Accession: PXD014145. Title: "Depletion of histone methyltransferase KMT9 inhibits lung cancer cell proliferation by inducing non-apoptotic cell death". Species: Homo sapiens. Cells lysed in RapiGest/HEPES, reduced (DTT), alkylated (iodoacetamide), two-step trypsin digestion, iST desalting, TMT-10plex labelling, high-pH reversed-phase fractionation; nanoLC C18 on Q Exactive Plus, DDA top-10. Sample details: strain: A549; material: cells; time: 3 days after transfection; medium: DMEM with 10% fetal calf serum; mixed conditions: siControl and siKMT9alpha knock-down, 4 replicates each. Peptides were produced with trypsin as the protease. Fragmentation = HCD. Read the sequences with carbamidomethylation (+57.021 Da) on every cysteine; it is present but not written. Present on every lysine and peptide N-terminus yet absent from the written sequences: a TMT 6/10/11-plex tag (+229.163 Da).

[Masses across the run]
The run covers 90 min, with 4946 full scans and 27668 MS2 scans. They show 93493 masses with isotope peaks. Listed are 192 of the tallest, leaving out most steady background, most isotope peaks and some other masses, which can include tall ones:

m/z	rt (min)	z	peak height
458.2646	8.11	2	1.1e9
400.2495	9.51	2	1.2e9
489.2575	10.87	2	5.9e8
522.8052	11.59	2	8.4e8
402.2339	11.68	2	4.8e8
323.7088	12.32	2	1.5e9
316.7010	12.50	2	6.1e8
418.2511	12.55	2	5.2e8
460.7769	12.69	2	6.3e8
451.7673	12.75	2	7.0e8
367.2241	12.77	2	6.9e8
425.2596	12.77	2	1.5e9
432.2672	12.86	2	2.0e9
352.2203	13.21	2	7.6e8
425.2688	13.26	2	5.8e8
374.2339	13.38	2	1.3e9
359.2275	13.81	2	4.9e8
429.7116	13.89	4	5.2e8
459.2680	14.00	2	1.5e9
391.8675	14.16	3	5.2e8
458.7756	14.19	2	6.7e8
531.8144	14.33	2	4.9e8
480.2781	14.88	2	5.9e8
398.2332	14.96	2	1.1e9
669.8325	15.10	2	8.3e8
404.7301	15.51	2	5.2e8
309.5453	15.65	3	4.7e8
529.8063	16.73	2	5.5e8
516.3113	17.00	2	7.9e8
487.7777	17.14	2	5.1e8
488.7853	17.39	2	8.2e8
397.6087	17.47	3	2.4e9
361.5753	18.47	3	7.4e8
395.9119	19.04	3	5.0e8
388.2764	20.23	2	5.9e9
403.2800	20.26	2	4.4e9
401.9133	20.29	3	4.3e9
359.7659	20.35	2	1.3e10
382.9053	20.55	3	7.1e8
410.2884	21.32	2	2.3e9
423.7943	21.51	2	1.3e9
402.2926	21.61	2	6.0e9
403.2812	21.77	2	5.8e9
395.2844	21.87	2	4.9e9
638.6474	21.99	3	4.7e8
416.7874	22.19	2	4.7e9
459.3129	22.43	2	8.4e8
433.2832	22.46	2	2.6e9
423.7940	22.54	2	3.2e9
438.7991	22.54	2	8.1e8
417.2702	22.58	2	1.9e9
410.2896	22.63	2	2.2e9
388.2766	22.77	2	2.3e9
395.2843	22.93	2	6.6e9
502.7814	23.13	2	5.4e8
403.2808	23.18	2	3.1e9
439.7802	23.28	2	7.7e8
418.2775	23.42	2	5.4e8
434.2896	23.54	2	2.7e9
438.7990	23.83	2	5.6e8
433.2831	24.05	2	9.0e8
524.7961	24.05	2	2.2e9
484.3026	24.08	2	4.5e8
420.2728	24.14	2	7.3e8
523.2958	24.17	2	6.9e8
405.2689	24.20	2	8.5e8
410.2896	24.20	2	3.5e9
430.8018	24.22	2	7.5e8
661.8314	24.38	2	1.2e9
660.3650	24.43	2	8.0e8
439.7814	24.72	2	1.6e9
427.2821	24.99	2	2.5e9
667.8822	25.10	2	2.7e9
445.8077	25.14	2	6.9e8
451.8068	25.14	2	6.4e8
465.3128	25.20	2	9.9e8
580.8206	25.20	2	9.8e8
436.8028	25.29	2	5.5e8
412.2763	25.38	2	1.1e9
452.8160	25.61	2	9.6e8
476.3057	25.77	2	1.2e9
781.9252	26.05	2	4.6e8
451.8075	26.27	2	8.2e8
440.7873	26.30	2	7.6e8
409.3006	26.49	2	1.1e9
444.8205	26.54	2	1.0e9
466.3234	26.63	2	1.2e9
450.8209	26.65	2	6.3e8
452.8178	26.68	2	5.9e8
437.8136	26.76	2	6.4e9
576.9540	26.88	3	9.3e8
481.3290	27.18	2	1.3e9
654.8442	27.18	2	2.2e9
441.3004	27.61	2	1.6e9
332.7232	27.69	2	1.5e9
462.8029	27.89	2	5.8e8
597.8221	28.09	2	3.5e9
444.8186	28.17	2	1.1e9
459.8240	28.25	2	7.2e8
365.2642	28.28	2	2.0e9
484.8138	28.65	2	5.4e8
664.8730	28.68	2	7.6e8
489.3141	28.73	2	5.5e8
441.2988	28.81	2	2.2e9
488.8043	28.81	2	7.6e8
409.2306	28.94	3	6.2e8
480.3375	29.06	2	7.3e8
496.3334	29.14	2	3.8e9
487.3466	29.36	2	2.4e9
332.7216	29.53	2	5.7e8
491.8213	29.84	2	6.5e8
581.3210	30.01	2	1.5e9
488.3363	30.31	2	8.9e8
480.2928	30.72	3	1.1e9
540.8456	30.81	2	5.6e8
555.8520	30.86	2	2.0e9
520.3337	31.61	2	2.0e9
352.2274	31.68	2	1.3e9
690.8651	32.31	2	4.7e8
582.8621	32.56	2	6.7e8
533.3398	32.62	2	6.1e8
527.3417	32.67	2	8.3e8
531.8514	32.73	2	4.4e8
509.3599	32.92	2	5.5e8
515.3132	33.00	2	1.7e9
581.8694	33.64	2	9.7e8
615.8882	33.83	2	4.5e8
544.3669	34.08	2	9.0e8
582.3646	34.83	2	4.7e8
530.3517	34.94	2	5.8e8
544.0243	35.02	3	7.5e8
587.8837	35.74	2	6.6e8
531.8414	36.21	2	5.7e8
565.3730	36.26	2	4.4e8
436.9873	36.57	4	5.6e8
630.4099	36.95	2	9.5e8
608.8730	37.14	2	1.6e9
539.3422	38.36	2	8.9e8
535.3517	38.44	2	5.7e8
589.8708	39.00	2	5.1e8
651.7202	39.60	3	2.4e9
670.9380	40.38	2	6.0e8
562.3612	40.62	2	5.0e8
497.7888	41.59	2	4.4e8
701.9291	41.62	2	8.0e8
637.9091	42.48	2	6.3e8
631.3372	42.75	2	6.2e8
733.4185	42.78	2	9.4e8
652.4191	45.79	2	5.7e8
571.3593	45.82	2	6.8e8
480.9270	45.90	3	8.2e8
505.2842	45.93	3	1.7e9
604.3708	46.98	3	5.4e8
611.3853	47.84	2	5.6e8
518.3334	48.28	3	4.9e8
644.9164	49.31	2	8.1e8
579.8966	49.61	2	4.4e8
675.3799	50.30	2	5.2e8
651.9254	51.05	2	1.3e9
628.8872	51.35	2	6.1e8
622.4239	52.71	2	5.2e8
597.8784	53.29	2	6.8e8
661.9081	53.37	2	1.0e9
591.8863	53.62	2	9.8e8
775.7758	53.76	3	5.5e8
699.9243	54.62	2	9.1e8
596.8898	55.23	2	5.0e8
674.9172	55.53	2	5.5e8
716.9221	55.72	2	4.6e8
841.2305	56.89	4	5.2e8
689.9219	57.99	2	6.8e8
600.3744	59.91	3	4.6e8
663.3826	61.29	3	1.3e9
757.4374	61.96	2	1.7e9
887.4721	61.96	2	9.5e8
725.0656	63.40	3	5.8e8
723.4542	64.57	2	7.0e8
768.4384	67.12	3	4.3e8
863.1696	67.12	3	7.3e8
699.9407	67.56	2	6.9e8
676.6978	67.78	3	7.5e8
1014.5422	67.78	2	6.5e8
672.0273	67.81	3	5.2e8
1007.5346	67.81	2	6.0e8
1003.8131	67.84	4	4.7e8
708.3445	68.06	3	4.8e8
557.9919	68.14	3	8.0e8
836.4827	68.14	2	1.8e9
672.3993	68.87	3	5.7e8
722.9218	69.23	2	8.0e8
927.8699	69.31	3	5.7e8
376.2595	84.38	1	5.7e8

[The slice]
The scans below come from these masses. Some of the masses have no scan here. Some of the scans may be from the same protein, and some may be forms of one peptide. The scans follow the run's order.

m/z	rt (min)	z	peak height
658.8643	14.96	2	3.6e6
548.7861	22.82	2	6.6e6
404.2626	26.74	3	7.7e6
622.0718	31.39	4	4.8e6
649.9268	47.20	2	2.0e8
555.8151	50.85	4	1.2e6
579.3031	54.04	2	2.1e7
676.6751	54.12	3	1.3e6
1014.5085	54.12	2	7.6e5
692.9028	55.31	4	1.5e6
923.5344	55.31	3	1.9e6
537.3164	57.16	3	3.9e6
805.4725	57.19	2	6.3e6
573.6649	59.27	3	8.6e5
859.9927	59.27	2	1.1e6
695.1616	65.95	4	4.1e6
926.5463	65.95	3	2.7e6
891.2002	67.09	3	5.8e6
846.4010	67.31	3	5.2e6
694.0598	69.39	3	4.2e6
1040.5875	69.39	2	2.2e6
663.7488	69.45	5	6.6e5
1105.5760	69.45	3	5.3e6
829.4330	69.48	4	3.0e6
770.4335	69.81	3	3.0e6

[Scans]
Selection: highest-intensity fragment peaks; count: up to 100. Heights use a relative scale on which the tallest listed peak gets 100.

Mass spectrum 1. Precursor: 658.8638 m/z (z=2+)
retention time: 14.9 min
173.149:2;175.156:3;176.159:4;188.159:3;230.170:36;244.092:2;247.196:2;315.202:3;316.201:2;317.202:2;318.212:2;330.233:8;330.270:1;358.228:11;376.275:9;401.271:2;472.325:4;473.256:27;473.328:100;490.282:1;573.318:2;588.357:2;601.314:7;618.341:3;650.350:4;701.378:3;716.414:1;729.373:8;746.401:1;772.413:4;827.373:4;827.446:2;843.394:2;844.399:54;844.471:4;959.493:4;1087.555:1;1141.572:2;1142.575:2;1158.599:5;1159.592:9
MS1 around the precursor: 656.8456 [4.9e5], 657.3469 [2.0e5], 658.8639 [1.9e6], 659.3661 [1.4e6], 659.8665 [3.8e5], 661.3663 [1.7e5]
Candidate peptides: {"QDQQDPK": "high, 99%"}
Protein: Protein PRRC2B (PRRC2B, Q5JSZ5)
Annotation: 473.328 y(2) | 844.399 b(5) | 230.170 cleaved tag | 473.256 b(2) | 358.228 b(1) | 376.275 y(1) | 729.373 b(4) | 330.233 a(1) | 601.314 b(3) | 827.373 b(5)-NH3 | 844.471 y(5) | 650.350 prec-NH3 2+ | 959.493 y(6) | 701.378 a(4) | 573.318 a(3) | 588.357 y(3) | 244.092 int DQ | 827.446 y(5)-NH3 | 716.414 y(4)

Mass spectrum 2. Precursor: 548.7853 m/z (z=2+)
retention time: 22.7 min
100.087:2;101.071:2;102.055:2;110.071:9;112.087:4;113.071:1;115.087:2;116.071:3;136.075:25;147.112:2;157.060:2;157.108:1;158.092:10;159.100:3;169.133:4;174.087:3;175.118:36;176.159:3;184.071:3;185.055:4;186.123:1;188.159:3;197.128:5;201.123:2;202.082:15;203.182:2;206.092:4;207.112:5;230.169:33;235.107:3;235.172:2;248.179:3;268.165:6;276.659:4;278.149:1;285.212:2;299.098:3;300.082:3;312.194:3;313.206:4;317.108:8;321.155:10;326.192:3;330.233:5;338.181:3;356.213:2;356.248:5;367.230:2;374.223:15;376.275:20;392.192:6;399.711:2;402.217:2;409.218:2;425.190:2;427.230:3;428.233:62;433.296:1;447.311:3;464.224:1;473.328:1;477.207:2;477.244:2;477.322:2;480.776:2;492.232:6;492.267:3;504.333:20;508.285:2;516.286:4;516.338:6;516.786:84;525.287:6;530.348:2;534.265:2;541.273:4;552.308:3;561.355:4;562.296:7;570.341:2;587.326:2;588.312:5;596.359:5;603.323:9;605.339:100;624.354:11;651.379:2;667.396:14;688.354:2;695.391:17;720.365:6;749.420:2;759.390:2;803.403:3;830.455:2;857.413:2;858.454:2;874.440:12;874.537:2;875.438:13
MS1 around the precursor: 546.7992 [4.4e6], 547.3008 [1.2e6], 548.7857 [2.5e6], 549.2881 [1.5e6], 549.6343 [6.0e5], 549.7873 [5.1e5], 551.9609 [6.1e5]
Candidate peptides: {"M(ox)DPVAYR": "high, 99%"}
Protein: Glutamine--tRNA ligase (QARS1, P47897)
Annotation: 605.339 y(5) | 516.786 prec-CH4SO 2+ | 428.233 b(2)-CH4SO | 175.118 y(1) | 230.169 cleaved tag | 136.075 imm Y | 695.391 b(5)-CH4SO | 624.354 b(4)-CH4SO | 158.092 y(1)-NH3 | 321.155 y(2)-NH3 | 720.365 y(6) | 268.165 int PVA | 525.287 b(3)-CH4SO | 492.232 b(2) | 392.192 y(3)-NH3 | 588.312 y(5)-NH3 | 112.087 imm R-NH3 | 338.181 y(2) | 688.354 b(4) | 759.390 b(5) | 858.454 b(6)-CH4SO | 409.218 y(3) | 508.285 y(4) | 157.108 y(1)-H2O

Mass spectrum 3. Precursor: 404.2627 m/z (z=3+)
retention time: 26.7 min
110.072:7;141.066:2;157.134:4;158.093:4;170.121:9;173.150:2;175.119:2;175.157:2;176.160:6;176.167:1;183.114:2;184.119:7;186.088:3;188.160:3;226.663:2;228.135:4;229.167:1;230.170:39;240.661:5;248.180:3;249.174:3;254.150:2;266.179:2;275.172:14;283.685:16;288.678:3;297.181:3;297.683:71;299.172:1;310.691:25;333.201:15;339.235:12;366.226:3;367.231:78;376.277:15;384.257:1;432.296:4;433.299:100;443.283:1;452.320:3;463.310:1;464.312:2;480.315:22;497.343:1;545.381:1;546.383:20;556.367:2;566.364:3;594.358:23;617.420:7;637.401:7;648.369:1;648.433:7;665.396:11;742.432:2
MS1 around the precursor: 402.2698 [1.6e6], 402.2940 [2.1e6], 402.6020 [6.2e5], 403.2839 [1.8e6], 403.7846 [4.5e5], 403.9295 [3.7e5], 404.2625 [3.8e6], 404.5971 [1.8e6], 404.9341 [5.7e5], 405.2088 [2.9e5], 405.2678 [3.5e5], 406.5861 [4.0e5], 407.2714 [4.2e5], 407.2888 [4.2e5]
Candidate peptides: {"HLNALGK": "high, 99%"}
Protein: Nucleolar pre-ribosomal-associated protein 1 (URB1, O60287)
Annotation: 433.299 y(2) | 367.231 b(1) | 297.683 b(3) 2+ | 230.170 cleaved tag | 594.358 b(3) | 480.315 b(2) | 546.383 y(3) | 376.277 y(1) | 333.201 b(4) 2+ | 339.235 a(1) | 665.396 b(4) | 110.072 imm H | 617.420 y(4) | 637.401 a(4) | 184.119 b(1) 2+ | 240.661 b(2) 2+ | 158.093 int NA-CO | 228.135 int LN | 288.678 b(3)-H2O 2+ | 566.364 a(3) | 452.320 a(2) | 186.088 int NA | 299.172 int LNA | 648.369 b(4)-NH3

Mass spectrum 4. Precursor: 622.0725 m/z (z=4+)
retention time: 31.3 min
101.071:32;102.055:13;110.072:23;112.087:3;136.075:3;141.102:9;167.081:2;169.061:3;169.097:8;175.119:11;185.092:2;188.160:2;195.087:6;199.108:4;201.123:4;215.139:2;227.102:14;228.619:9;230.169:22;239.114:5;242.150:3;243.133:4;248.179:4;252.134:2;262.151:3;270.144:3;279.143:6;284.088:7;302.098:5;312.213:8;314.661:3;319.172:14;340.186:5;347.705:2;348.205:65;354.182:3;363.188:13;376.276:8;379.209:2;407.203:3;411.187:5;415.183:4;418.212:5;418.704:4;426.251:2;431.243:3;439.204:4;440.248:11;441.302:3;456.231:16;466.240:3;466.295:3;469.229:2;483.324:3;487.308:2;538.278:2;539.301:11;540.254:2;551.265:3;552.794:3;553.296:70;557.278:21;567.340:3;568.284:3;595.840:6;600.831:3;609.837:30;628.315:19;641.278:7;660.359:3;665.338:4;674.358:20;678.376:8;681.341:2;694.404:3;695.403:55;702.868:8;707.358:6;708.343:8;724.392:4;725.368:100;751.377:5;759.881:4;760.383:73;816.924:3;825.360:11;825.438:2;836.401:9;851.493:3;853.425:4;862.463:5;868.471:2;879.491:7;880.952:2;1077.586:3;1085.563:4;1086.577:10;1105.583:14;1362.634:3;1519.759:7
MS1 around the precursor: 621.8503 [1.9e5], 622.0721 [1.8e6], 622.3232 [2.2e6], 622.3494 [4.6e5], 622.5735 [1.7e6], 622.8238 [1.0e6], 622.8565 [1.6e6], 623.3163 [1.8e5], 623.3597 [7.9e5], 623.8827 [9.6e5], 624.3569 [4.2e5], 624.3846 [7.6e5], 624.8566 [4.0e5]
Candidate peptides: {"PRPDPSPEIEGDLQPATHGSR": "high, 99%"}
Protein: NADH dehydrogenase [ubiquinone] 1 alpha subcomplex subunit 8 (NDUFA8, P51970)
Annotation: 725.368 y(7) | 760.383 b(12) 2+ | 553.296 b(8) 2+ | 348.205 b(4) 2+ | 695.403 b(4) | 101.071 imm Q | 609.837 b(9) 2+ | 110.072 imm H | 230.169 cleaved tag | 557.278 y(5) | 674.358 b(10) 2+ | 628.315 y(6) | 456.231 y(4) | 319.172 y(3) | 227.102 int PE | 1105.583 b(8) | 102.055 imm E | 363.188 y(7) 2+ | 440.248 b(6) 2+ | 175.119 y(1) | 141.102 int PA-CO | 228.619 y(4) 2+ | 836.401 y(8)-NH3 | 678.376 b(4)-NH3 | 702.868 b(11) 2+ | 169.097 int PA | 708.343 y(7)-NH3 | 284.088 int EGD-H2O | 641.278 int PEIEGD | 1519.759 b(12) | 879.491 b(6) | 195.087 int HG | 707.358 y(7)-H2O | 279.143 y(5) 2+ | 418.212 y(8)-H2O 2+ | 340.186 int PEI | 751.377 b(12)-H2O 2+ | 411.187 int PSPE | 239.114 int TH | 862.463 b(6)-NH3 | 302.098 int EGD | 418.704 y(8)-NH3 2+ | 439.204 y(4)-NH3 | 853.425 y(8) | 199.108 int PE-CO | 243.133 int EI | 415.183 int IEGD | 1077.586 a(8) | 466.295 b(2)-NH3 | 242.150 int LQ | 314.661 y(6) 2+ | 112.087 imm R-NH3 | 431.243 b(6)-H2O 2+ | 407.203 int PATH | 851.493 a(6) | 483.324 b(2) | 600.831 b(9)-H2O 2+ | 816.924 b(13) 2+ | 466.240 int RPDP | 354.182 y(7)-H2O 2+ | 262.151 y(2) | 270.144 int PAT | 185.092 int PS | 469.229 int PEIE | 215.139 int EI-CO | 167.081 int PS-H2O | 540.254 y(5)-NH3 | 880.952 b(14) 2+ | 252.134 int PAT-H2O

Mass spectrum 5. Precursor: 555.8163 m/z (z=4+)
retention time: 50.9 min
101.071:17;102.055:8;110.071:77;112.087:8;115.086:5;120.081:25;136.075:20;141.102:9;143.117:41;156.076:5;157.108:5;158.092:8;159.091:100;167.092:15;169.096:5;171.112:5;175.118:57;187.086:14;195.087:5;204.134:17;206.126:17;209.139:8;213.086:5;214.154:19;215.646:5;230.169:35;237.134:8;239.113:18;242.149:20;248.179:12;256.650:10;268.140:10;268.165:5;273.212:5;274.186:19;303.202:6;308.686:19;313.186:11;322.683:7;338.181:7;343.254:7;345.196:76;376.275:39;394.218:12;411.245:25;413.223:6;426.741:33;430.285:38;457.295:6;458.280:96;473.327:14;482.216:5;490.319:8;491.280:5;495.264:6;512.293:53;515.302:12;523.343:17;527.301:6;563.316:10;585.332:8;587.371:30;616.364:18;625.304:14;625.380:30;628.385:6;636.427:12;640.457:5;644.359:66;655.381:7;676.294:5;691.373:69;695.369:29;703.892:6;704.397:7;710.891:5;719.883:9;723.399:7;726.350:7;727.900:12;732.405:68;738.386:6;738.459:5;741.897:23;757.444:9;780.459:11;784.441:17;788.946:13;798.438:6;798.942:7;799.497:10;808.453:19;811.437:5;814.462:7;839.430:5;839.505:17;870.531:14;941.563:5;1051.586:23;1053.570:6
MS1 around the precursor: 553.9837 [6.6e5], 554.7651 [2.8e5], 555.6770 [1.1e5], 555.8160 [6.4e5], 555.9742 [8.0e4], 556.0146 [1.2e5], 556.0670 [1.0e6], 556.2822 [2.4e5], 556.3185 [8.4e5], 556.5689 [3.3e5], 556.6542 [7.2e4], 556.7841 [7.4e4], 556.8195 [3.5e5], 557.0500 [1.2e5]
Candidate peptides: {"DIWLGAQRPDTLLTHVR": "high, 99%"}
Protein: Nucleolar pre-ribosomal-associated protein 1 (URB1, O60287)
Annotation: 159.091 imm W | 458.280 b(2) | 110.071 imm H | 345.196 b(1) | 691.373 b(10) 2+ | 732.405 y(13) 2+ | 644.359 b(3) | 175.118 y(1) | 512.293 y(4) | 143.117 int LG-CO | 430.285 a(2) | 230.169 cleaved tag | 625.380 y(5) | 411.245 y(3) | 741.897 b(11) 2+ | 1051.586 y(9) | 242.149 int LGA | 274.186 y(2) | 239.113 int TH | 616.364 a(3) | 206.126 y(3) 2+ | 101.071 imm Q | 839.505 y(7) | 788.946 y(14) 2+ | 394.218 y(3)-NH3 | 256.650 y(4) 2+ | 757.444 b(4) | 158.092 y(1)-NH3 | 112.087 imm R-NH3 | 585.332 b(8) 2+ | 237.134 int HV | 209.139 int HV-CO | 723.399 y(13)-H2O 2+ | 814.462 b(5) | 704.397 y(12) 2+ iso1 | 338.181 int THV | 798.942 b(12) 2+ iso1 | 413.223 int GAQR | 703.892 y(12) 2+ | 495.264 y(4)-NH3 | 798.438 b(12) 2+ | 738.459 y(6) | 157.108 y(1)-H2O | 171.112 int LG | 213.086 int PD

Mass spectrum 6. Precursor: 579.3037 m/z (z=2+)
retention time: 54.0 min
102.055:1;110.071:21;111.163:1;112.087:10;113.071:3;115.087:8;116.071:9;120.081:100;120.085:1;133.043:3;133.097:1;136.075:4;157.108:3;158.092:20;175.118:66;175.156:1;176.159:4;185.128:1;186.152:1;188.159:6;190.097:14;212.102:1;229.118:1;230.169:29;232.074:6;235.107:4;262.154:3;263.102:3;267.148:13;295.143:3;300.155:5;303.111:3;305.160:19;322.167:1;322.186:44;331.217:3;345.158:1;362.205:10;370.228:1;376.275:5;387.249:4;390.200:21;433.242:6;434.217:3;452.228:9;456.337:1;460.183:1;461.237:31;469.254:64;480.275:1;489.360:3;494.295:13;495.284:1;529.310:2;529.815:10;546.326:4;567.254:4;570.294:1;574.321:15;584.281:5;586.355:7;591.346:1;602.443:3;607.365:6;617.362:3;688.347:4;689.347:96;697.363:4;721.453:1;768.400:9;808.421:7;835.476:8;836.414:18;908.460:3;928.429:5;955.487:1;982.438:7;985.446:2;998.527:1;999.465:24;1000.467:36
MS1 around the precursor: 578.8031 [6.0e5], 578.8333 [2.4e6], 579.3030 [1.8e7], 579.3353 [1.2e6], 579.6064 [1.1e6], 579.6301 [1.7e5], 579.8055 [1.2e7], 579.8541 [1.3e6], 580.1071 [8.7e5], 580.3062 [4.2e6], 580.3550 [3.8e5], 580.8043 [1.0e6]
Candidate peptides: {"CALDFFR": "high, 99%"}
Protein: NADH dehydrogenase [ubiquinone] 1 alpha subcomplex subunit 8 (NDUFA8, P51970)
Annotation: 120.081 imm F | 689.347 b(4) | 175.118 y(1) | 469.254 y(3) | 322.186 y(2) | 461.237 b(2) | 230.169 cleaved tag | 390.200 b(1) | 158.092 y(1)-NH3 | 305.160 y(2)-NH3 | 836.414 b(5) | 574.321 b(3) | 267.148 int FF-CO | 362.205 a(1) | 112.087 imm R-NH3 | 768.400 y(6) | 452.228 y(3)-NH3 | 808.421 a(5) | 433.242 a(2) | 300.155 int ALD | 584.281 y(4) | 235.107 int DF-CO | 697.363 y(5) | 546.326 a(3) | 567.254 y(4)-NH3 | 295.143 int FF | 133.043 imm C(cam) | 263.102 int DF | 157.108 y(1)-H2O | 229.118 int LD | 185.128 int AL | 570.294 prec-H2O 2+

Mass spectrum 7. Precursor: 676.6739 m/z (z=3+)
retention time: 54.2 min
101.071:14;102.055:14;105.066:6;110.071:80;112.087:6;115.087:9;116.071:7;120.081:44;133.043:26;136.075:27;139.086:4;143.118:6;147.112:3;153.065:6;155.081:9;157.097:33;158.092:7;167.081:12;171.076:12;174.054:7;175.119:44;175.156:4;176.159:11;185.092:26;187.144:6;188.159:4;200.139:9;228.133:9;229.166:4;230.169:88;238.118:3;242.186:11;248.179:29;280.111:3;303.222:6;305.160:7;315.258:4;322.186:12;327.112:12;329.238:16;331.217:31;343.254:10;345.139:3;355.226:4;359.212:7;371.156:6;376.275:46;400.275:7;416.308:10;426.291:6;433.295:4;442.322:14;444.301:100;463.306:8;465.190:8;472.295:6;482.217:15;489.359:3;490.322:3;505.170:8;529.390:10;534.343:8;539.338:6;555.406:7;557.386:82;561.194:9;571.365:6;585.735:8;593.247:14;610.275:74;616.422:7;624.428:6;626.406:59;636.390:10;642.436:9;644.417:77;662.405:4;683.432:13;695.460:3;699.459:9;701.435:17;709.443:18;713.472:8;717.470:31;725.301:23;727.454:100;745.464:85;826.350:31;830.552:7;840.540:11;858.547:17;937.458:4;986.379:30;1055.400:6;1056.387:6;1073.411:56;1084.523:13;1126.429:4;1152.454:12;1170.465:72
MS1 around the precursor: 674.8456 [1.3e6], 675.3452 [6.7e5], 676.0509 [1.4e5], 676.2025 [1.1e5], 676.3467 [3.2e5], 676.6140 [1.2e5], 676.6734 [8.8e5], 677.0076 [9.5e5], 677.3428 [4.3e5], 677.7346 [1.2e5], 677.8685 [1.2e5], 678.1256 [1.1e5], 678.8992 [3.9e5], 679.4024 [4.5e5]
Candidate peptides: {"TLLSTLPSCTDQCFR": "high, 99%"}
Protein: tRNA (32-2'-O)-methyltransferase regulator THADA (THADA, Q6YHU6)
Annotation: 444.301 b(2) | 727.454 b(5)-H2O | 230.169 cleaved tag | 745.464 b(5) | 557.386 b(3) | 644.417 b(4) | 610.275 y(4) | 1170.465 y(9) | 626.406 b(4)-H2O | 1073.411 y(8) | 120.081 imm F | 175.119 y(1) | 157.097 int PS-CO | 331.217 b(1) | 717.470 a(5) | 826.350 y(6) | 986.379 y(7) | 185.092 int PS | 133.043 imm C(cam) | 725.301 y(5) | 858.547 b(6) | 482.217 y(3) | 101.071 imm Q | 593.247 y(4)-NH3 | 1152.454 y(9)-H2O | 167.081 int PS-H2O | 322.186 y(2) | 840.540 b(6)-H2O | 416.308 a(2) | 529.390 a(3) | 561.194 int PSCTD | 465.190 y(3)-NH3 | 585.735 y(9) 2+ | 505.170 int CTDQ | 830.552 a(6) | 158.092 y(1)-NH3 | 305.160 y(2)-NH3 | 616.422 a(4) | 426.291 b(2)-H2O | 303.222 a(1) | 1056.387 y(8)-NH3 | 1055.400 y(8)-H2O | 112.087 imm R-NH3 | 345.139 int TDQ

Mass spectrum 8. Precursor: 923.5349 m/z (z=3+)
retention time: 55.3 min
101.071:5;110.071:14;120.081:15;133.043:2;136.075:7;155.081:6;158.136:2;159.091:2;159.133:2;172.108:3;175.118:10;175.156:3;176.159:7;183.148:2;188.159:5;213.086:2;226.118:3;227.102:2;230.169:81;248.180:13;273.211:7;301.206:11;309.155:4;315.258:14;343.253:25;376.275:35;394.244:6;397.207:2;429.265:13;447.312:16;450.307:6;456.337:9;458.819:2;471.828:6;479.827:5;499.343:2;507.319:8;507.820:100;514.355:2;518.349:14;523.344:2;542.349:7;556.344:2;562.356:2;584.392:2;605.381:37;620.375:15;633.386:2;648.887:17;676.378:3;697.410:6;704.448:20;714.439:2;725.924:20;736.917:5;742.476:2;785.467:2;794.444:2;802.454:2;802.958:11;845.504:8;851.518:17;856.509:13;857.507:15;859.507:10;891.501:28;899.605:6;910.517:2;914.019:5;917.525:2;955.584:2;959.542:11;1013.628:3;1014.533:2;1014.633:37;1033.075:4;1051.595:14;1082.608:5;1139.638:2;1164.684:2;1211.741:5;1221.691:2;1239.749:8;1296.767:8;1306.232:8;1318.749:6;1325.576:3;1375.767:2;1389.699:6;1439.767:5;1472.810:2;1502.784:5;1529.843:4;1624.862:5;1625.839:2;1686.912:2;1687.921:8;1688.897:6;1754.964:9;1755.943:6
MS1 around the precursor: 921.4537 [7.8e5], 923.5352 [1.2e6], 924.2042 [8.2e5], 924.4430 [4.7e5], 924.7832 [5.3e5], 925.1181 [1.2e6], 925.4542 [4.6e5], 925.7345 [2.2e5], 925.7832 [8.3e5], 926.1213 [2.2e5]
Candidate peptides: {"AQLKDPQGPGPGLEAFVSAAK": "high, 99%"}
Protein: Nucleolar pre-ribosomal-associated protein 1 (URB1, O60287)
Annotation: 507.820 b(5) 2+ | 230.169 cleaved tag | 1014.633 b(5) | 605.381 y(4) | 376.275 y(1) | 704.448 y(5) | 725.924 b(10) 2+ | 851.518 y(6) | 648.887 b(8) 2+ | 447.312 y(2) | 620.375 b(7) 2+ | 120.081 imm F | 1051.595 y(8) | 518.349 y(3) | 429.265 b(2) | 802.958 b(12) 2+ | 301.206 b(1) | 959.542 b(15) 2+ | 859.507 b(13) 2+ | 1754.964 y(16) | 1239.749 b(7) | 1296.767 b(8) | 542.349 b(3) | 273.211 a(1) | 155.081 int GP | 1318.749 y(11) | 697.410 b(9) 2+ | 899.605 b(4) | 450.307 b(4) 2+ | 101.071 imm Q | 1082.608 b(17) 2+ | 736.917 y(13) 2+ | 1211.741 a(7) | 309.155 int GPGP | 1033.075 b(16) 2+ | 1529.843 y(14) | 226.118 int PQ | 213.086 int DP | 1164.684 y(9) | 397.207 int PGLE | 794.444 b(12)-NH3 2+ | 514.355 a(3) | 1221.691 y(10) | 917.525 prec-H2O 3+ | 1375.767 y(12) | 556.344 b(6) 2+

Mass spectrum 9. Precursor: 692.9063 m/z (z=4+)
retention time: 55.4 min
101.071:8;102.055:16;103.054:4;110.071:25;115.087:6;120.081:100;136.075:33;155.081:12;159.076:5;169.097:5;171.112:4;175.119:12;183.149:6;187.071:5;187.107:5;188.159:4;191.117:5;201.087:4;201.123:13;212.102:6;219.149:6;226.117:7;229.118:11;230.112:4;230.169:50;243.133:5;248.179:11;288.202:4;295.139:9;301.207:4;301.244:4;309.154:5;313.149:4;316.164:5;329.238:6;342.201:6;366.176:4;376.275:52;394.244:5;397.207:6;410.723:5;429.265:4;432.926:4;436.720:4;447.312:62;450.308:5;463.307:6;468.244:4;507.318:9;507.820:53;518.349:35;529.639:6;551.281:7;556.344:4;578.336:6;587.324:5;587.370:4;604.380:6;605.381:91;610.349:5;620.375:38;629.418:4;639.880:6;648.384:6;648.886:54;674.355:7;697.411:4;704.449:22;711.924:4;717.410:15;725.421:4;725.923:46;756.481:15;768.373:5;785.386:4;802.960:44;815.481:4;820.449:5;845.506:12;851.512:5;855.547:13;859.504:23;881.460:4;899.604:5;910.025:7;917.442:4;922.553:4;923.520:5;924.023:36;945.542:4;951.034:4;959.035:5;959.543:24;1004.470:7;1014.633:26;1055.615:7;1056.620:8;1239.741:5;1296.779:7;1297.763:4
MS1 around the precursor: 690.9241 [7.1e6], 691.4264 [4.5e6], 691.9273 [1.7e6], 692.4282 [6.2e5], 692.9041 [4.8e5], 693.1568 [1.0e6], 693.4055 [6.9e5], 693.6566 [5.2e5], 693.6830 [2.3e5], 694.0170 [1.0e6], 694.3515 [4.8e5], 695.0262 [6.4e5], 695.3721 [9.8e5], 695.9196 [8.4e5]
The same neutral mass as scan 8, in a different charge state and at about the same time. Recurring here: scan 8's b(13) 2+, b(15) 2+, y(1), y(2), y(3), y(4), y(5) and y(6).
Candidate peptides: {"AQLKDPQGPGPGLEAFVSAAK": "high, 99%"}
Protein: Nucleolar pre-ribosomal-associated protein 1 (URB1, O60287)
Annotation: 120.081 imm F | 605.381 y(4) | 447.312 y(2) | 648.886 b(8) 2+ | 507.820 b(5) 2+ | 376.275 y(1) | 230.169 cleaved tag | 725.923 b(10) 2+ | 802.960 b(12) 2+ | 620.375 b(7) 2+ | 924.023 b(14) 2+ | 518.349 y(3) | 1014.633 b(5) | 959.543 b(15) 2+ | 859.504 b(13) 2+ | 704.449 y(5) | 102.055 imm E | 717.410 b(10)-NH3 2+ | 155.081 int GP | 101.071 imm Q | 226.117 int PQ | 551.281 int PGPGLE | 397.207 int PGLE | 639.880 b(8)-H2O 2+ | 212.102 int GPG | 851.512 y(6) | 159.076 int SA | 309.154 int GPGP | 169.097 int VS-H2O | 187.107 int VS | 1239.741 b(7) | 243.133 int LE | 450.308 b(4) 2+ | 899.604 b(4) | 820.449 y(15)-H2O 2+ | 429.265 b(2) | 171.112 int GL | 468.244 int PGLEA | 230.112 int SAA | 922.553 y(7) | 301.207 b(1) | 697.411 b(9) 2+ | 201.087 int EA | 951.034 b(15)-NH3 2+ | 587.370 y(4)-H2O | 556.344 b(6) 2+

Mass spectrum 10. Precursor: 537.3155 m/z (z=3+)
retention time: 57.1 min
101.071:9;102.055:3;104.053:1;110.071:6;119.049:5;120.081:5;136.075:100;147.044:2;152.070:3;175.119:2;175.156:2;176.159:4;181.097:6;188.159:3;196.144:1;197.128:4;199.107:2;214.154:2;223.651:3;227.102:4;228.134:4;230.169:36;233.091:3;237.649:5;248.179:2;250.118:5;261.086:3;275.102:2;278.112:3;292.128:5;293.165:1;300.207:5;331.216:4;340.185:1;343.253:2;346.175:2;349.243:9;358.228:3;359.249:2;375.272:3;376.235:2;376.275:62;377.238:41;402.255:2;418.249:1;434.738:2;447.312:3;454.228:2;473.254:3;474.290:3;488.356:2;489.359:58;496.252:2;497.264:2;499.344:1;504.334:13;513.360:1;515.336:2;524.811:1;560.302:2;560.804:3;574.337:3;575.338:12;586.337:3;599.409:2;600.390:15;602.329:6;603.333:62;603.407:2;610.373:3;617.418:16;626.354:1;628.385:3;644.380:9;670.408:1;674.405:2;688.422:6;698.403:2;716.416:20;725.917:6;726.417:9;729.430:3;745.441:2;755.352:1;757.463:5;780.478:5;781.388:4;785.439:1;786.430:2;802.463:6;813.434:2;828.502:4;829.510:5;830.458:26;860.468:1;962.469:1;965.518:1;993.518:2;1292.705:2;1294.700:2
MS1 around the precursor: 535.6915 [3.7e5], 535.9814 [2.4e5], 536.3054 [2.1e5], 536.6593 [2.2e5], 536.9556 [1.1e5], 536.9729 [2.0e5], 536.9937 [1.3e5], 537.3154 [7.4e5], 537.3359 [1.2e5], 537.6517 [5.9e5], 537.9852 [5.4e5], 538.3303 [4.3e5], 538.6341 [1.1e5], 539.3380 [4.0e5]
Candidate peptides: {"FPELNYQLK": "high, 99%"}
Protein: Signal transducer and activator of transcription 3 (STAT3, P40763)
Annotation: 136.075 imm Y | 603.333 b(3) | 376.275 y(1) | 489.359 y(2) | 377.238 b(1) | 230.169 cleaved tag | 830.458 b(5) | 716.416 b(4) | 617.418 y(3) | 600.390 y(3)-NH3 | 575.338 a(3) | 101.071 imm Q | 349.243 a(1) | 688.422 a(4) | 802.463 a(5) | 780.478 y(4) | 120.081 imm F | 292.128 int YQ | 250.118 int NY-CO | 227.102 int PE | 228.134 int LN | 474.290 b(2) | 102.055 imm E | 278.112 int NY | 599.409 y(3)-H2O | 454.228 int PELN | 813.434 b(5)-NH3 | 993.518 b(6) | 359.249 y(1)-NH3 | 698.403 b(4)-H2O | 199.107 int PE-CO | 340.185 int PEL

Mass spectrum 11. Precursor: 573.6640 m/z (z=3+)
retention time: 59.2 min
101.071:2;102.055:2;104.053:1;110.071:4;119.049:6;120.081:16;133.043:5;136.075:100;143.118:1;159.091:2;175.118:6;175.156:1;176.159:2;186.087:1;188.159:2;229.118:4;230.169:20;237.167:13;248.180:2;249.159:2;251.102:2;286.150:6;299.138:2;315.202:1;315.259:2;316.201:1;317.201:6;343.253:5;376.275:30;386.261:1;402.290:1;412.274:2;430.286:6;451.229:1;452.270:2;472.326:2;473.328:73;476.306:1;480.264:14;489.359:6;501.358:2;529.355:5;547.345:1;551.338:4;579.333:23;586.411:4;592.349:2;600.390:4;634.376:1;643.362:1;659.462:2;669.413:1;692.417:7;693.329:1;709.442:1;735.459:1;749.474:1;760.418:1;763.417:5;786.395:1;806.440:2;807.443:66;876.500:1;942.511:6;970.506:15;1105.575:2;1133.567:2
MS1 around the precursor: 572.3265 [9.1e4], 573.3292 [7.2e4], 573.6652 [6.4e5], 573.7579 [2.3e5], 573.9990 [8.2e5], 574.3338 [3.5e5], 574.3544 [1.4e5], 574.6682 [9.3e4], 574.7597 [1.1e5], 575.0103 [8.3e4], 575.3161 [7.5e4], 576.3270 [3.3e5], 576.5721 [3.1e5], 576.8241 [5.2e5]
Candidate peptides: {"SYVIDYYLPK": "high, 99%"}
Protein: tRNA (32-2'-O)-methyltransferase regulator THADA (THADA, Q6YHU6)
Annotation: 136.075 imm Y | 473.328 y(2) | 807.443 b(5) | 376.275 y(1) | 579.333 b(3) | 230.169 cleaved tag | 970.506 b(6) | 480.264 b(2) | 237.167 y(2) 2+ | 692.417 b(4) | 317.201 b(1) | 942.511 a(6) | 586.411 y(3) | 551.338 a(3) | 229.118 int ID | 1105.575 a(7) | 1133.567 b(7) | 452.270 a(2) | 749.474 y(4)
Probable co-eluting peptide: VFASELNAGIIK [z=3] - 476.306 b(2) | 489.359 y(2) | 547.345 b(3) | 634.376 b(4) | 659.462 y(4) | 763.417 b(5) | 876.500 b(6)

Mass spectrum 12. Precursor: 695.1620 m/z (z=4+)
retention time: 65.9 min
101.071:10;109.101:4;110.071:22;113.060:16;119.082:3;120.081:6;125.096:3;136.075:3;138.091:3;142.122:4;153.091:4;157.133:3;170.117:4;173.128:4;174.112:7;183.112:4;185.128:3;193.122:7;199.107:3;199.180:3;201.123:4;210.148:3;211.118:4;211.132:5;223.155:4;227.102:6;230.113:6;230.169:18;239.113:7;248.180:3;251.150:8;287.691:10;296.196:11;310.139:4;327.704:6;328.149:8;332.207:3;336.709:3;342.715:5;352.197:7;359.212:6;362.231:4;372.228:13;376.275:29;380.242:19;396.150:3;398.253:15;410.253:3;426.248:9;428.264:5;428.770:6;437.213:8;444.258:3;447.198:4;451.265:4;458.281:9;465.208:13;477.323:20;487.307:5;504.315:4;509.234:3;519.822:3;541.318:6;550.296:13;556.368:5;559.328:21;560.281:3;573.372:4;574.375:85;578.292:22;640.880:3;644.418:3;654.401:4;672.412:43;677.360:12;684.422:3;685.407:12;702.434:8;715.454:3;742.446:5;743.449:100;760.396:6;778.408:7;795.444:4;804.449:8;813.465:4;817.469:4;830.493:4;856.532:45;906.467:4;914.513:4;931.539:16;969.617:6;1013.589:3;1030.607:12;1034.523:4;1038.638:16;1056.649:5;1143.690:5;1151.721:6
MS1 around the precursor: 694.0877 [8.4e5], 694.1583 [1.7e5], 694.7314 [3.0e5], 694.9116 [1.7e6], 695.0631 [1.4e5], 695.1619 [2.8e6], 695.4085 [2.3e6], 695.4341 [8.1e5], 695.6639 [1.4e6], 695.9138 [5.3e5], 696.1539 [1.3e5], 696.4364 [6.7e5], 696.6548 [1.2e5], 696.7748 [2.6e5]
Candidate peptides: {"EVTLALLSLPETHLVTQQPTK via the M+1 peak": "high, 99%"}
Protein: Nucleolar pre-ribosomal-associated protein 1 (URB1, O60287)
Annotation: 743.449 b(5) | 574.375 y(3) | 856.532 b(6) | 672.412 b(4) | 376.275 y(1) | 110.071 imm H | 578.292 int PETHL | 559.328 b(3) | 477.323 y(2) | 230.169 cleaved tag | 1038.638 b(8)-H2O | 931.539 y(6) | 465.208 int PETH | 1030.607 y(7) | 677.360 int PETHLV | 685.407 y(4)-NH3 | 101.071 imm Q | 287.691 y(3) 2+ | 458.281 b(2) | 328.149 int PET | 702.434 y(4) | 251.150 int HL | 804.449 y(12) 2+ | 352.197 int THL | 239.113 int TH | 969.617 b(7) | 230.113 int TQ | 359.212 b(1) | 227.102 int PE | 1151.721 b(9)-H2O | 541.318 b(3)-H2O | 1056.649 b(8) | 1143.690 y(8) | 556.368 y(3)-H2O | 342.715 y(4)-H2O 2+ | 173.128 int VT-CO | 201.123 int VT | 830.493 y(5) | 914.513 y(6)-NH3 | 654.401 b(4)-H2O | 813.465 y(5)-NH3 | 223.155 int HL-CO | 310.139 int PET-H2O | 817.469 b(13) 2+ | 795.444 y(12)-H2O 2+ | 211.118 int TH-CO | 451.265 int THLV | 183.112 int VT-H2O | 644.418 a(4) | 684.422 y(4)-H2O | 1013.589 y(7)-NH3 | 185.128 int LA | 157.133 int LA-CO | 199.107 int PT | 640.880 y(9) 2+ | 715.454 a(5)

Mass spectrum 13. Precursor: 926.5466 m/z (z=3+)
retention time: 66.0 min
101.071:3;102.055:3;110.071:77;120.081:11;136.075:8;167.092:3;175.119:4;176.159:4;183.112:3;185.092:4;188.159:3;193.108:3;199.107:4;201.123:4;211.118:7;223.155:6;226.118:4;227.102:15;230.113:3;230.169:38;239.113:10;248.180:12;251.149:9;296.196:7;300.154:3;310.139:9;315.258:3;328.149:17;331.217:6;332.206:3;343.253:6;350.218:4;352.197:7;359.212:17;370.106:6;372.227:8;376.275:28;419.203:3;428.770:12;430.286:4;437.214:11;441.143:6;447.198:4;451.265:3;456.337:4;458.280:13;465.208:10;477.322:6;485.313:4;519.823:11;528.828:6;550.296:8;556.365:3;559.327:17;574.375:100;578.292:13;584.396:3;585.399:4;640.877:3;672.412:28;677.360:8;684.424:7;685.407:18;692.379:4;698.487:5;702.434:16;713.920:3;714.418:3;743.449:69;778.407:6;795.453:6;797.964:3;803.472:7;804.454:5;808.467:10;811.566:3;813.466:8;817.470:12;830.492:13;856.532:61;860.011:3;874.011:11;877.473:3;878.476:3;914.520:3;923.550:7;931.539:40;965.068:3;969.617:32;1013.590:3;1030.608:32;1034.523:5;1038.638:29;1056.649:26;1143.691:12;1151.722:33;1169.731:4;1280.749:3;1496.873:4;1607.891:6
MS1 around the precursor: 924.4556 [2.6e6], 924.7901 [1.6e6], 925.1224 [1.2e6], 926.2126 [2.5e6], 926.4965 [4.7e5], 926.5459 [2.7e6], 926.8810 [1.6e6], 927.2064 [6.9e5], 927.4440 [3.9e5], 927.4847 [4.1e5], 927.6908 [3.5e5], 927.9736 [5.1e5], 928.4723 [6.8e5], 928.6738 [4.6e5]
Candidate peptides: {"EVTLALLSLPETHLVTQQPTK via the M+1 peak": "high, 99%"}
Protein: Nucleolar pre-ribosomal-associated protein 1 (URB1, O60287)
Annotation: 574.375 y(3) | 110.071 imm H | 743.449 b(5) | 856.532 b(6) | 931.539 y(6) | 230.169 cleaved tag | 1151.722 b(9)-H2O | 969.617 b(7) | 1030.608 y(7) | 1038.638 b(8)-H2O | 672.412 b(4) | 376.275 y(1) | 1056.649 b(8) | 685.407 y(4)-NH3 | 359.212 b(1) | 559.327 b(3) | 328.149 int PET | 702.434 y(4) | 227.102 int PE | 578.292 int PETHL | 458.280 b(2) | 830.492 y(5) | 1143.691 y(8) | 817.470 b(13) 2+ | 874.011 b(14) 2+ | 239.113 int TH | 808.467 b(13)-H2O 2+ | 465.208 int PETH | 251.149 int HL | 310.139 int PET-H2O | 813.466 y(5)-NH3 | 677.360 int PETHLV | 211.118 int TH-CO | 684.424 y(4)-H2O | 923.550 b(15) 2+ | 352.197 int THL | 223.155 int HL-CO | 477.322 y(2) | 1607.891 y(12) | 331.217 a(1) | 804.454 y(12) 2+ | 1169.731 b(9) | 199.107 int PT | 201.123 int VT | 350.218 int HLV | 226.118 int QP | 1496.873 b(12) | 430.286 a(2) | 101.071 imm Q | 451.265 int THLV | 230.113 int TQ | 1280.749 y(9) | 102.055 imm E | 914.520 y(6)-NH3 | 1013.590 y(7)-NH3 | 640.877 y(9) 2+ | 183.112 int VT-H2O | 965.068 b(16)-H2O 2+ | 556.365 y(3)-H2O

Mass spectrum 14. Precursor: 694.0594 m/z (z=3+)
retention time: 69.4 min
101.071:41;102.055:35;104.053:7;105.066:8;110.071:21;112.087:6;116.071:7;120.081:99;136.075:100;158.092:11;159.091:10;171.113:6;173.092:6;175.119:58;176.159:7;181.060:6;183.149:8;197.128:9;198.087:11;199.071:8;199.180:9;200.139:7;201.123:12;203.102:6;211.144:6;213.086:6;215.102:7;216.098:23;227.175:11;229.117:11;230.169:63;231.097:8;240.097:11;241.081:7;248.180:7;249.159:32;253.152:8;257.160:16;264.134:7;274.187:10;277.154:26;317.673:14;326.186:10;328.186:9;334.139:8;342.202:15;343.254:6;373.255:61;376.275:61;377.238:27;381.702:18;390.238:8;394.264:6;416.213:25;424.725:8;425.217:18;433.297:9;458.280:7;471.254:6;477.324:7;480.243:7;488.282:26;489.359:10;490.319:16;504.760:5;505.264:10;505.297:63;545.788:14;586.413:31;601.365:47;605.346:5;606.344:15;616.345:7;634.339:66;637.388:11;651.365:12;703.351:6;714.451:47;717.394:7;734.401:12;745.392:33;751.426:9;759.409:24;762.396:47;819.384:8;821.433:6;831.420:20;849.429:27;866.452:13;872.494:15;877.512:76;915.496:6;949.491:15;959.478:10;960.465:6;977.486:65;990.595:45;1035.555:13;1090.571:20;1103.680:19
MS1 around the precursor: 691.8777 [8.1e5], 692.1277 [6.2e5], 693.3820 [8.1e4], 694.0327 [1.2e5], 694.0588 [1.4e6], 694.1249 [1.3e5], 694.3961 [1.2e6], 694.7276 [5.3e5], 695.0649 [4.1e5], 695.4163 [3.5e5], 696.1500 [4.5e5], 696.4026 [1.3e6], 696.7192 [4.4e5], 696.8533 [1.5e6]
Candidate peptides: {"FQEQSQLLYLLDVVR": "high, 99%"}
Protein: Nucleolar pre-ribosomal-associated protein 1 (URB1, O60287)
Annotation: 136.075 imm Y | 120.081 imm F | 877.512 y(7) | 634.339 b(3) | 977.486 b(6) | 230.169 cleaved tag | 505.297 b(2) | 373.255 y(3) | 175.119 y(1) | 601.365 y(5) | 714.451 y(6) | 762.396 b(4) | 990.595 y(8) | 101.071 imm Q | 102.055 imm E | 249.159 int LY-CO | 377.238 b(1) | 849.429 b(5) | 277.154 int LY | 488.282 y(4) | 216.098 int QS | 1090.571 b(7) | 831.420 b(5)-H2O | 1103.680 y(9) | 257.160 y(2)-NH3 | 606.344 a(3) | 342.202 int LLD | 949.491 a(6) | 734.401 a(4) | 201.123 int LD-CO | 229.117 int LD | 158.092 y(1)-NH3 | 198.087 int QS-H2O | 227.175 int LL | 274.187 y(2) | 959.478 b(6)-H2O | 505.264 int YLLD | 328.186 int LDV | 199.180 int LL-CO | 390.238 int LLY | 215.102 int DV | 821.433 a(5) | 471.254 y(4)-NH3 | 112.087 imm R-NH3 | 960.465 b(6)-NH3

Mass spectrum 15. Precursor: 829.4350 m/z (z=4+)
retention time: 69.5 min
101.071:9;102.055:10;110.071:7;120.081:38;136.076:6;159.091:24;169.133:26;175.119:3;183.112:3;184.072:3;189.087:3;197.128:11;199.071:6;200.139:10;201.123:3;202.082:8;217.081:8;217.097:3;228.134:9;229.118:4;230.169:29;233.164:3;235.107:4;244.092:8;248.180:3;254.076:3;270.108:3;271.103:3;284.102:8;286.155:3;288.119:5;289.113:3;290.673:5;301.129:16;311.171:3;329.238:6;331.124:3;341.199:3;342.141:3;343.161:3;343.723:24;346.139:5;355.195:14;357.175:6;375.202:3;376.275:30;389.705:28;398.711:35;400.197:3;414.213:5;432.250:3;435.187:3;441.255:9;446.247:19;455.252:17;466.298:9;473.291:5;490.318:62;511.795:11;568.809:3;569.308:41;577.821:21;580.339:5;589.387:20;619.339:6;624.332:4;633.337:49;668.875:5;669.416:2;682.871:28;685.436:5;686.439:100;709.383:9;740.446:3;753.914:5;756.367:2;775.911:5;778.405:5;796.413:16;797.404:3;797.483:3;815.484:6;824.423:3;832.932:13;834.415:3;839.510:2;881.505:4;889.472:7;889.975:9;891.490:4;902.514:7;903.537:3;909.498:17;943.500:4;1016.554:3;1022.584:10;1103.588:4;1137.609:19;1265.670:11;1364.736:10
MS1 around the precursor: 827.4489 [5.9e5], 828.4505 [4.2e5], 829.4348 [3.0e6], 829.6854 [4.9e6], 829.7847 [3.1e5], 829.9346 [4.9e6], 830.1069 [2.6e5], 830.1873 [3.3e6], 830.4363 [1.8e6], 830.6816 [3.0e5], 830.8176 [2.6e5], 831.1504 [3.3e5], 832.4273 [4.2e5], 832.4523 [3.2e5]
Candidate peptides: {"VHNESILDQVWNIFSEASNSEPVNK": "high, 99%"}
Protein: Cell growth-regulating nucleolar protein (LYAR, Q9NX58)
Annotation: 686.439 y(4) | 490.318 y(2) | 633.337 b(9) 2+ | 569.308 b(8) 2+ | 120.081 imm F | 398.711 b(5) 2+ | 376.275 y(1) | 230.169 cleaved tag | 682.871 b(10) 2+ | 389.705 b(5)-H2O 2+ | 169.133 int PV-CO | 159.091 imm W | 343.723 y(4) 2+ | 589.387 y(3) | 1137.609 b(8) | 446.247 b(6)-H2O 2+ | 455.252 b(6) 2+ | 909.498 b(6) | 796.413 b(5) | 301.129 int WN | 355.195 b(4) 2+ | 832.932 b(12) 2+ | 1265.670 b(9) | 197.128 int PV | 511.795 b(7) 2+ | 102.055 imm E | 1364.736 b(10) | 200.139 int QV-CO | 1022.584 b(7) | 228.134 int QV | 101.071 imm Q | 466.298 b(2) | 709.383 b(4) | 889.975 b(13) 2+ iso1 | 217.081 int ES | 244.092 int NE | 202.082 int SN | 902.514 y(6) | 110.071 imm H | 889.472 b(13) 2+ | 199.071 int ES-H2O | 329.238 b(1) | 357.175 int LDQ | 815.484 y(5) | 414.213 int QVW | 288.119 int SEA | 580.339 b(3) | 775.911 b(11) 2+ | 778.405 b(5)-H2O | 290.673 b(3) 2+ | 473.291 y(2)-NH3 | 235.107 int FS | 229.118 int LD | 881.505 a(6) | 624.332 b(9)-H2O 2+ | 891.490 b(6)-H2O | 1103.588 y(8) | 271.103 int SNS-H2O | 400.197 int VWN | 824.423 b(12)-NH3 2+ | 1016.554 y(7) | 217.097 int FS-H2O | 184.072 int SN-H2O | 270.108 int SEA-H2O | 343.161 int DQV | 435.187 int FSEA | 331.124 int NES | 286.155 int VW | 189.087 int ES-CO | 375.202 int NIF | 289.113 int SNS | 311.171 int PVN | 201.123 int SI | 183.112 int SI-H2O | 669.416 y(4)-NH3

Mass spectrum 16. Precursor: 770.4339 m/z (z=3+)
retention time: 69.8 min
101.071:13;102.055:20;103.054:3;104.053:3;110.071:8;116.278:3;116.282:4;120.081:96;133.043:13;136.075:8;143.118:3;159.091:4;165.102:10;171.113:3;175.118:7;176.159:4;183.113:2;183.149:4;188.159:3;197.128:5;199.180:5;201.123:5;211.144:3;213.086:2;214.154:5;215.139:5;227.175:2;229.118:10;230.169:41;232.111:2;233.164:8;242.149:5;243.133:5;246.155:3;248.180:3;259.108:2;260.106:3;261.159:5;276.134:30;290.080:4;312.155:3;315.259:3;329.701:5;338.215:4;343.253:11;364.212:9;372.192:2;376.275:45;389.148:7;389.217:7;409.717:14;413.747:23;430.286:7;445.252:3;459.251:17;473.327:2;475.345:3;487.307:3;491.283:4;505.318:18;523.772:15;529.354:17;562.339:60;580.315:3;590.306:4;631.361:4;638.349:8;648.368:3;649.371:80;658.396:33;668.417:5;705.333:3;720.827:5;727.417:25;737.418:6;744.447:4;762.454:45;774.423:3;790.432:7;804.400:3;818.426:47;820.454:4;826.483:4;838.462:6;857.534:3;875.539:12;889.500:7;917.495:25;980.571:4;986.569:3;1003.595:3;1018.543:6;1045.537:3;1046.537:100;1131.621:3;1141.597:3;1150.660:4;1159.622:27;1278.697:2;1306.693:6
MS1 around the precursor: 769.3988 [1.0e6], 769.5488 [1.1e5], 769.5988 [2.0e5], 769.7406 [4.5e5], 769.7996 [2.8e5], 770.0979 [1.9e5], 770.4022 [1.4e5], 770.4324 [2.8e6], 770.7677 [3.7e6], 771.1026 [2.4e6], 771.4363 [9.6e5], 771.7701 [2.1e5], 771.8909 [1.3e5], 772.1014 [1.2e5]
Candidate peptides: {"ISVECVEIFQLLSGEK": "high, 99%"}
Protein: Nucleolar pre-ribosomal-associated protein 1 (URB1, O60287)
Annotation: 1046.537 b(7) | 120.081 imm F | 649.371 y(4) | 562.339 y(3) | 818.426 b(5) | 376.275 y(1) | 762.454 y(5) | 230.169 cleaved tag | 658.396 b(4) | 276.134 int FQ | 1159.622 b(8) | 917.495 b(6) | 102.055 imm E | 505.318 y(2) | 529.354 b(3) | 133.043 imm C(cam) | 101.071 imm Q | 875.539 y(6) | 343.253 b(1) | 229.118 int VE | 233.164 int IF-CO | 389.217 int IFQ | 430.286 b(2) | 389.148 int VEC | 790.432 a(5) | 889.500 a(6) | 1018.543 a(7) | 1306.693 b(9) | 215.139 int EI-CO | 243.133 int EI | 199.180 int LL-CO | 201.123 int LS | 214.154 int QL-CO | 242.149 int QL | 261.159 int IF | 1150.660 y(8) | 631.361 y(4)-H2O | 744.447 y(5)-H2O | 290.080 int EC | 1131.621 a(8) | 315.259 a(1) | 260.106 int CV | 857.534 y(6)-H2O | 986.569 y(7)-NH3 | 1003.595 y(7) | 487.307 y(2)-H2O | 232.111 int CV-CO | 183.113 int LS-H2O | 227.175 int LL | 1278.697 a(9)

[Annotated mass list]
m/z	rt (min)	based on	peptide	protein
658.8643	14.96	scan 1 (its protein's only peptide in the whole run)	QDQQDPK	PRRC2B (rests on one peptide)
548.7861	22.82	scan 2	M(ox)DPVAYR	QARS1
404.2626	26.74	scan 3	HLNALGK	URB1
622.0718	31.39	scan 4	PRPDPSPEIEGDLQPATHGSR	NDUFA8
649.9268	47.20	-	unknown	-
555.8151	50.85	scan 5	DIWLGAQRPDTLLTHVR	URB1
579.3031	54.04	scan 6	CALDFFR	NDUFA8
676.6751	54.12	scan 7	TLLSTLPSCTDQCFR	THADA
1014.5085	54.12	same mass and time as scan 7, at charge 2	TLLSTLPSCTDQCFR	THADA
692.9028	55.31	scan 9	AQLKDPQGPGPGLEAFVSAAK	URB1
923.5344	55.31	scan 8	AQLKDPQGPGPGLEAFVSAAK	URB1
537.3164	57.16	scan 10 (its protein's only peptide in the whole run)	FPELNYQLK	STAT3 (rests on one peptide)
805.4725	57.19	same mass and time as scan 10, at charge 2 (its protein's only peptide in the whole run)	FPELNYQLK	STAT3 (rests on one peptide)
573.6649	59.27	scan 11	SYVIDYYLPK	THADA
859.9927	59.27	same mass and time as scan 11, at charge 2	SYVIDYYLPK	THADA
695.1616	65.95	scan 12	EVTLALLSLPETHLVTQQPTK via the M+1 peak	URB1
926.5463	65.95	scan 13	EVTLALLSLPETHLVTQQPTK via the M+1 peak	URB1
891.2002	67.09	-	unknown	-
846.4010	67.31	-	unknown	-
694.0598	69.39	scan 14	FQEQSQLLYLLDVVR	URB1
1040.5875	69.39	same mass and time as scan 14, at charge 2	FQEQSQLLYLLDVVR	URB1
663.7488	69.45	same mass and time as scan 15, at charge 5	VHNESILDQVWNIFSEASNSEPVNK	LYAR
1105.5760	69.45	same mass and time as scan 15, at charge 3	VHNESILDQVWNIFSEASNSEPVNK	LYAR
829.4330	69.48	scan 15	VHNESILDQVWNIFSEASNSEPVNK	LYAR
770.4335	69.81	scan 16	ISVECVEIFQLLSGEK	URB1

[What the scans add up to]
- Scans 3, 5, 8, 9, 12, 13, 14 and 16: 6 peptides of Nucleolar pre-ribosomal-associated protein 1 (URB1, O60287). These scans cover residues 37-57, 74-89, 1122-1142, 1149-1155, 1702-1716 and 2224-2240 of its 2271 residues.
- Scans 4 and 6: 2 peptides of NADH dehydrogenase [ubiquinone] 1 alpha subcomplex subunit 8 (NDUFA8, P51970). These scans cover residues 66-72 and 146-166 of its 172 residues.
- Scans 7 and 11: 2 peptides of tRNA (32-2'-O)-methyltransferase regulator THADA (THADA, Q6YHU6). These scans cover residues 543-552 and 1385-1399 of its 1953 residues.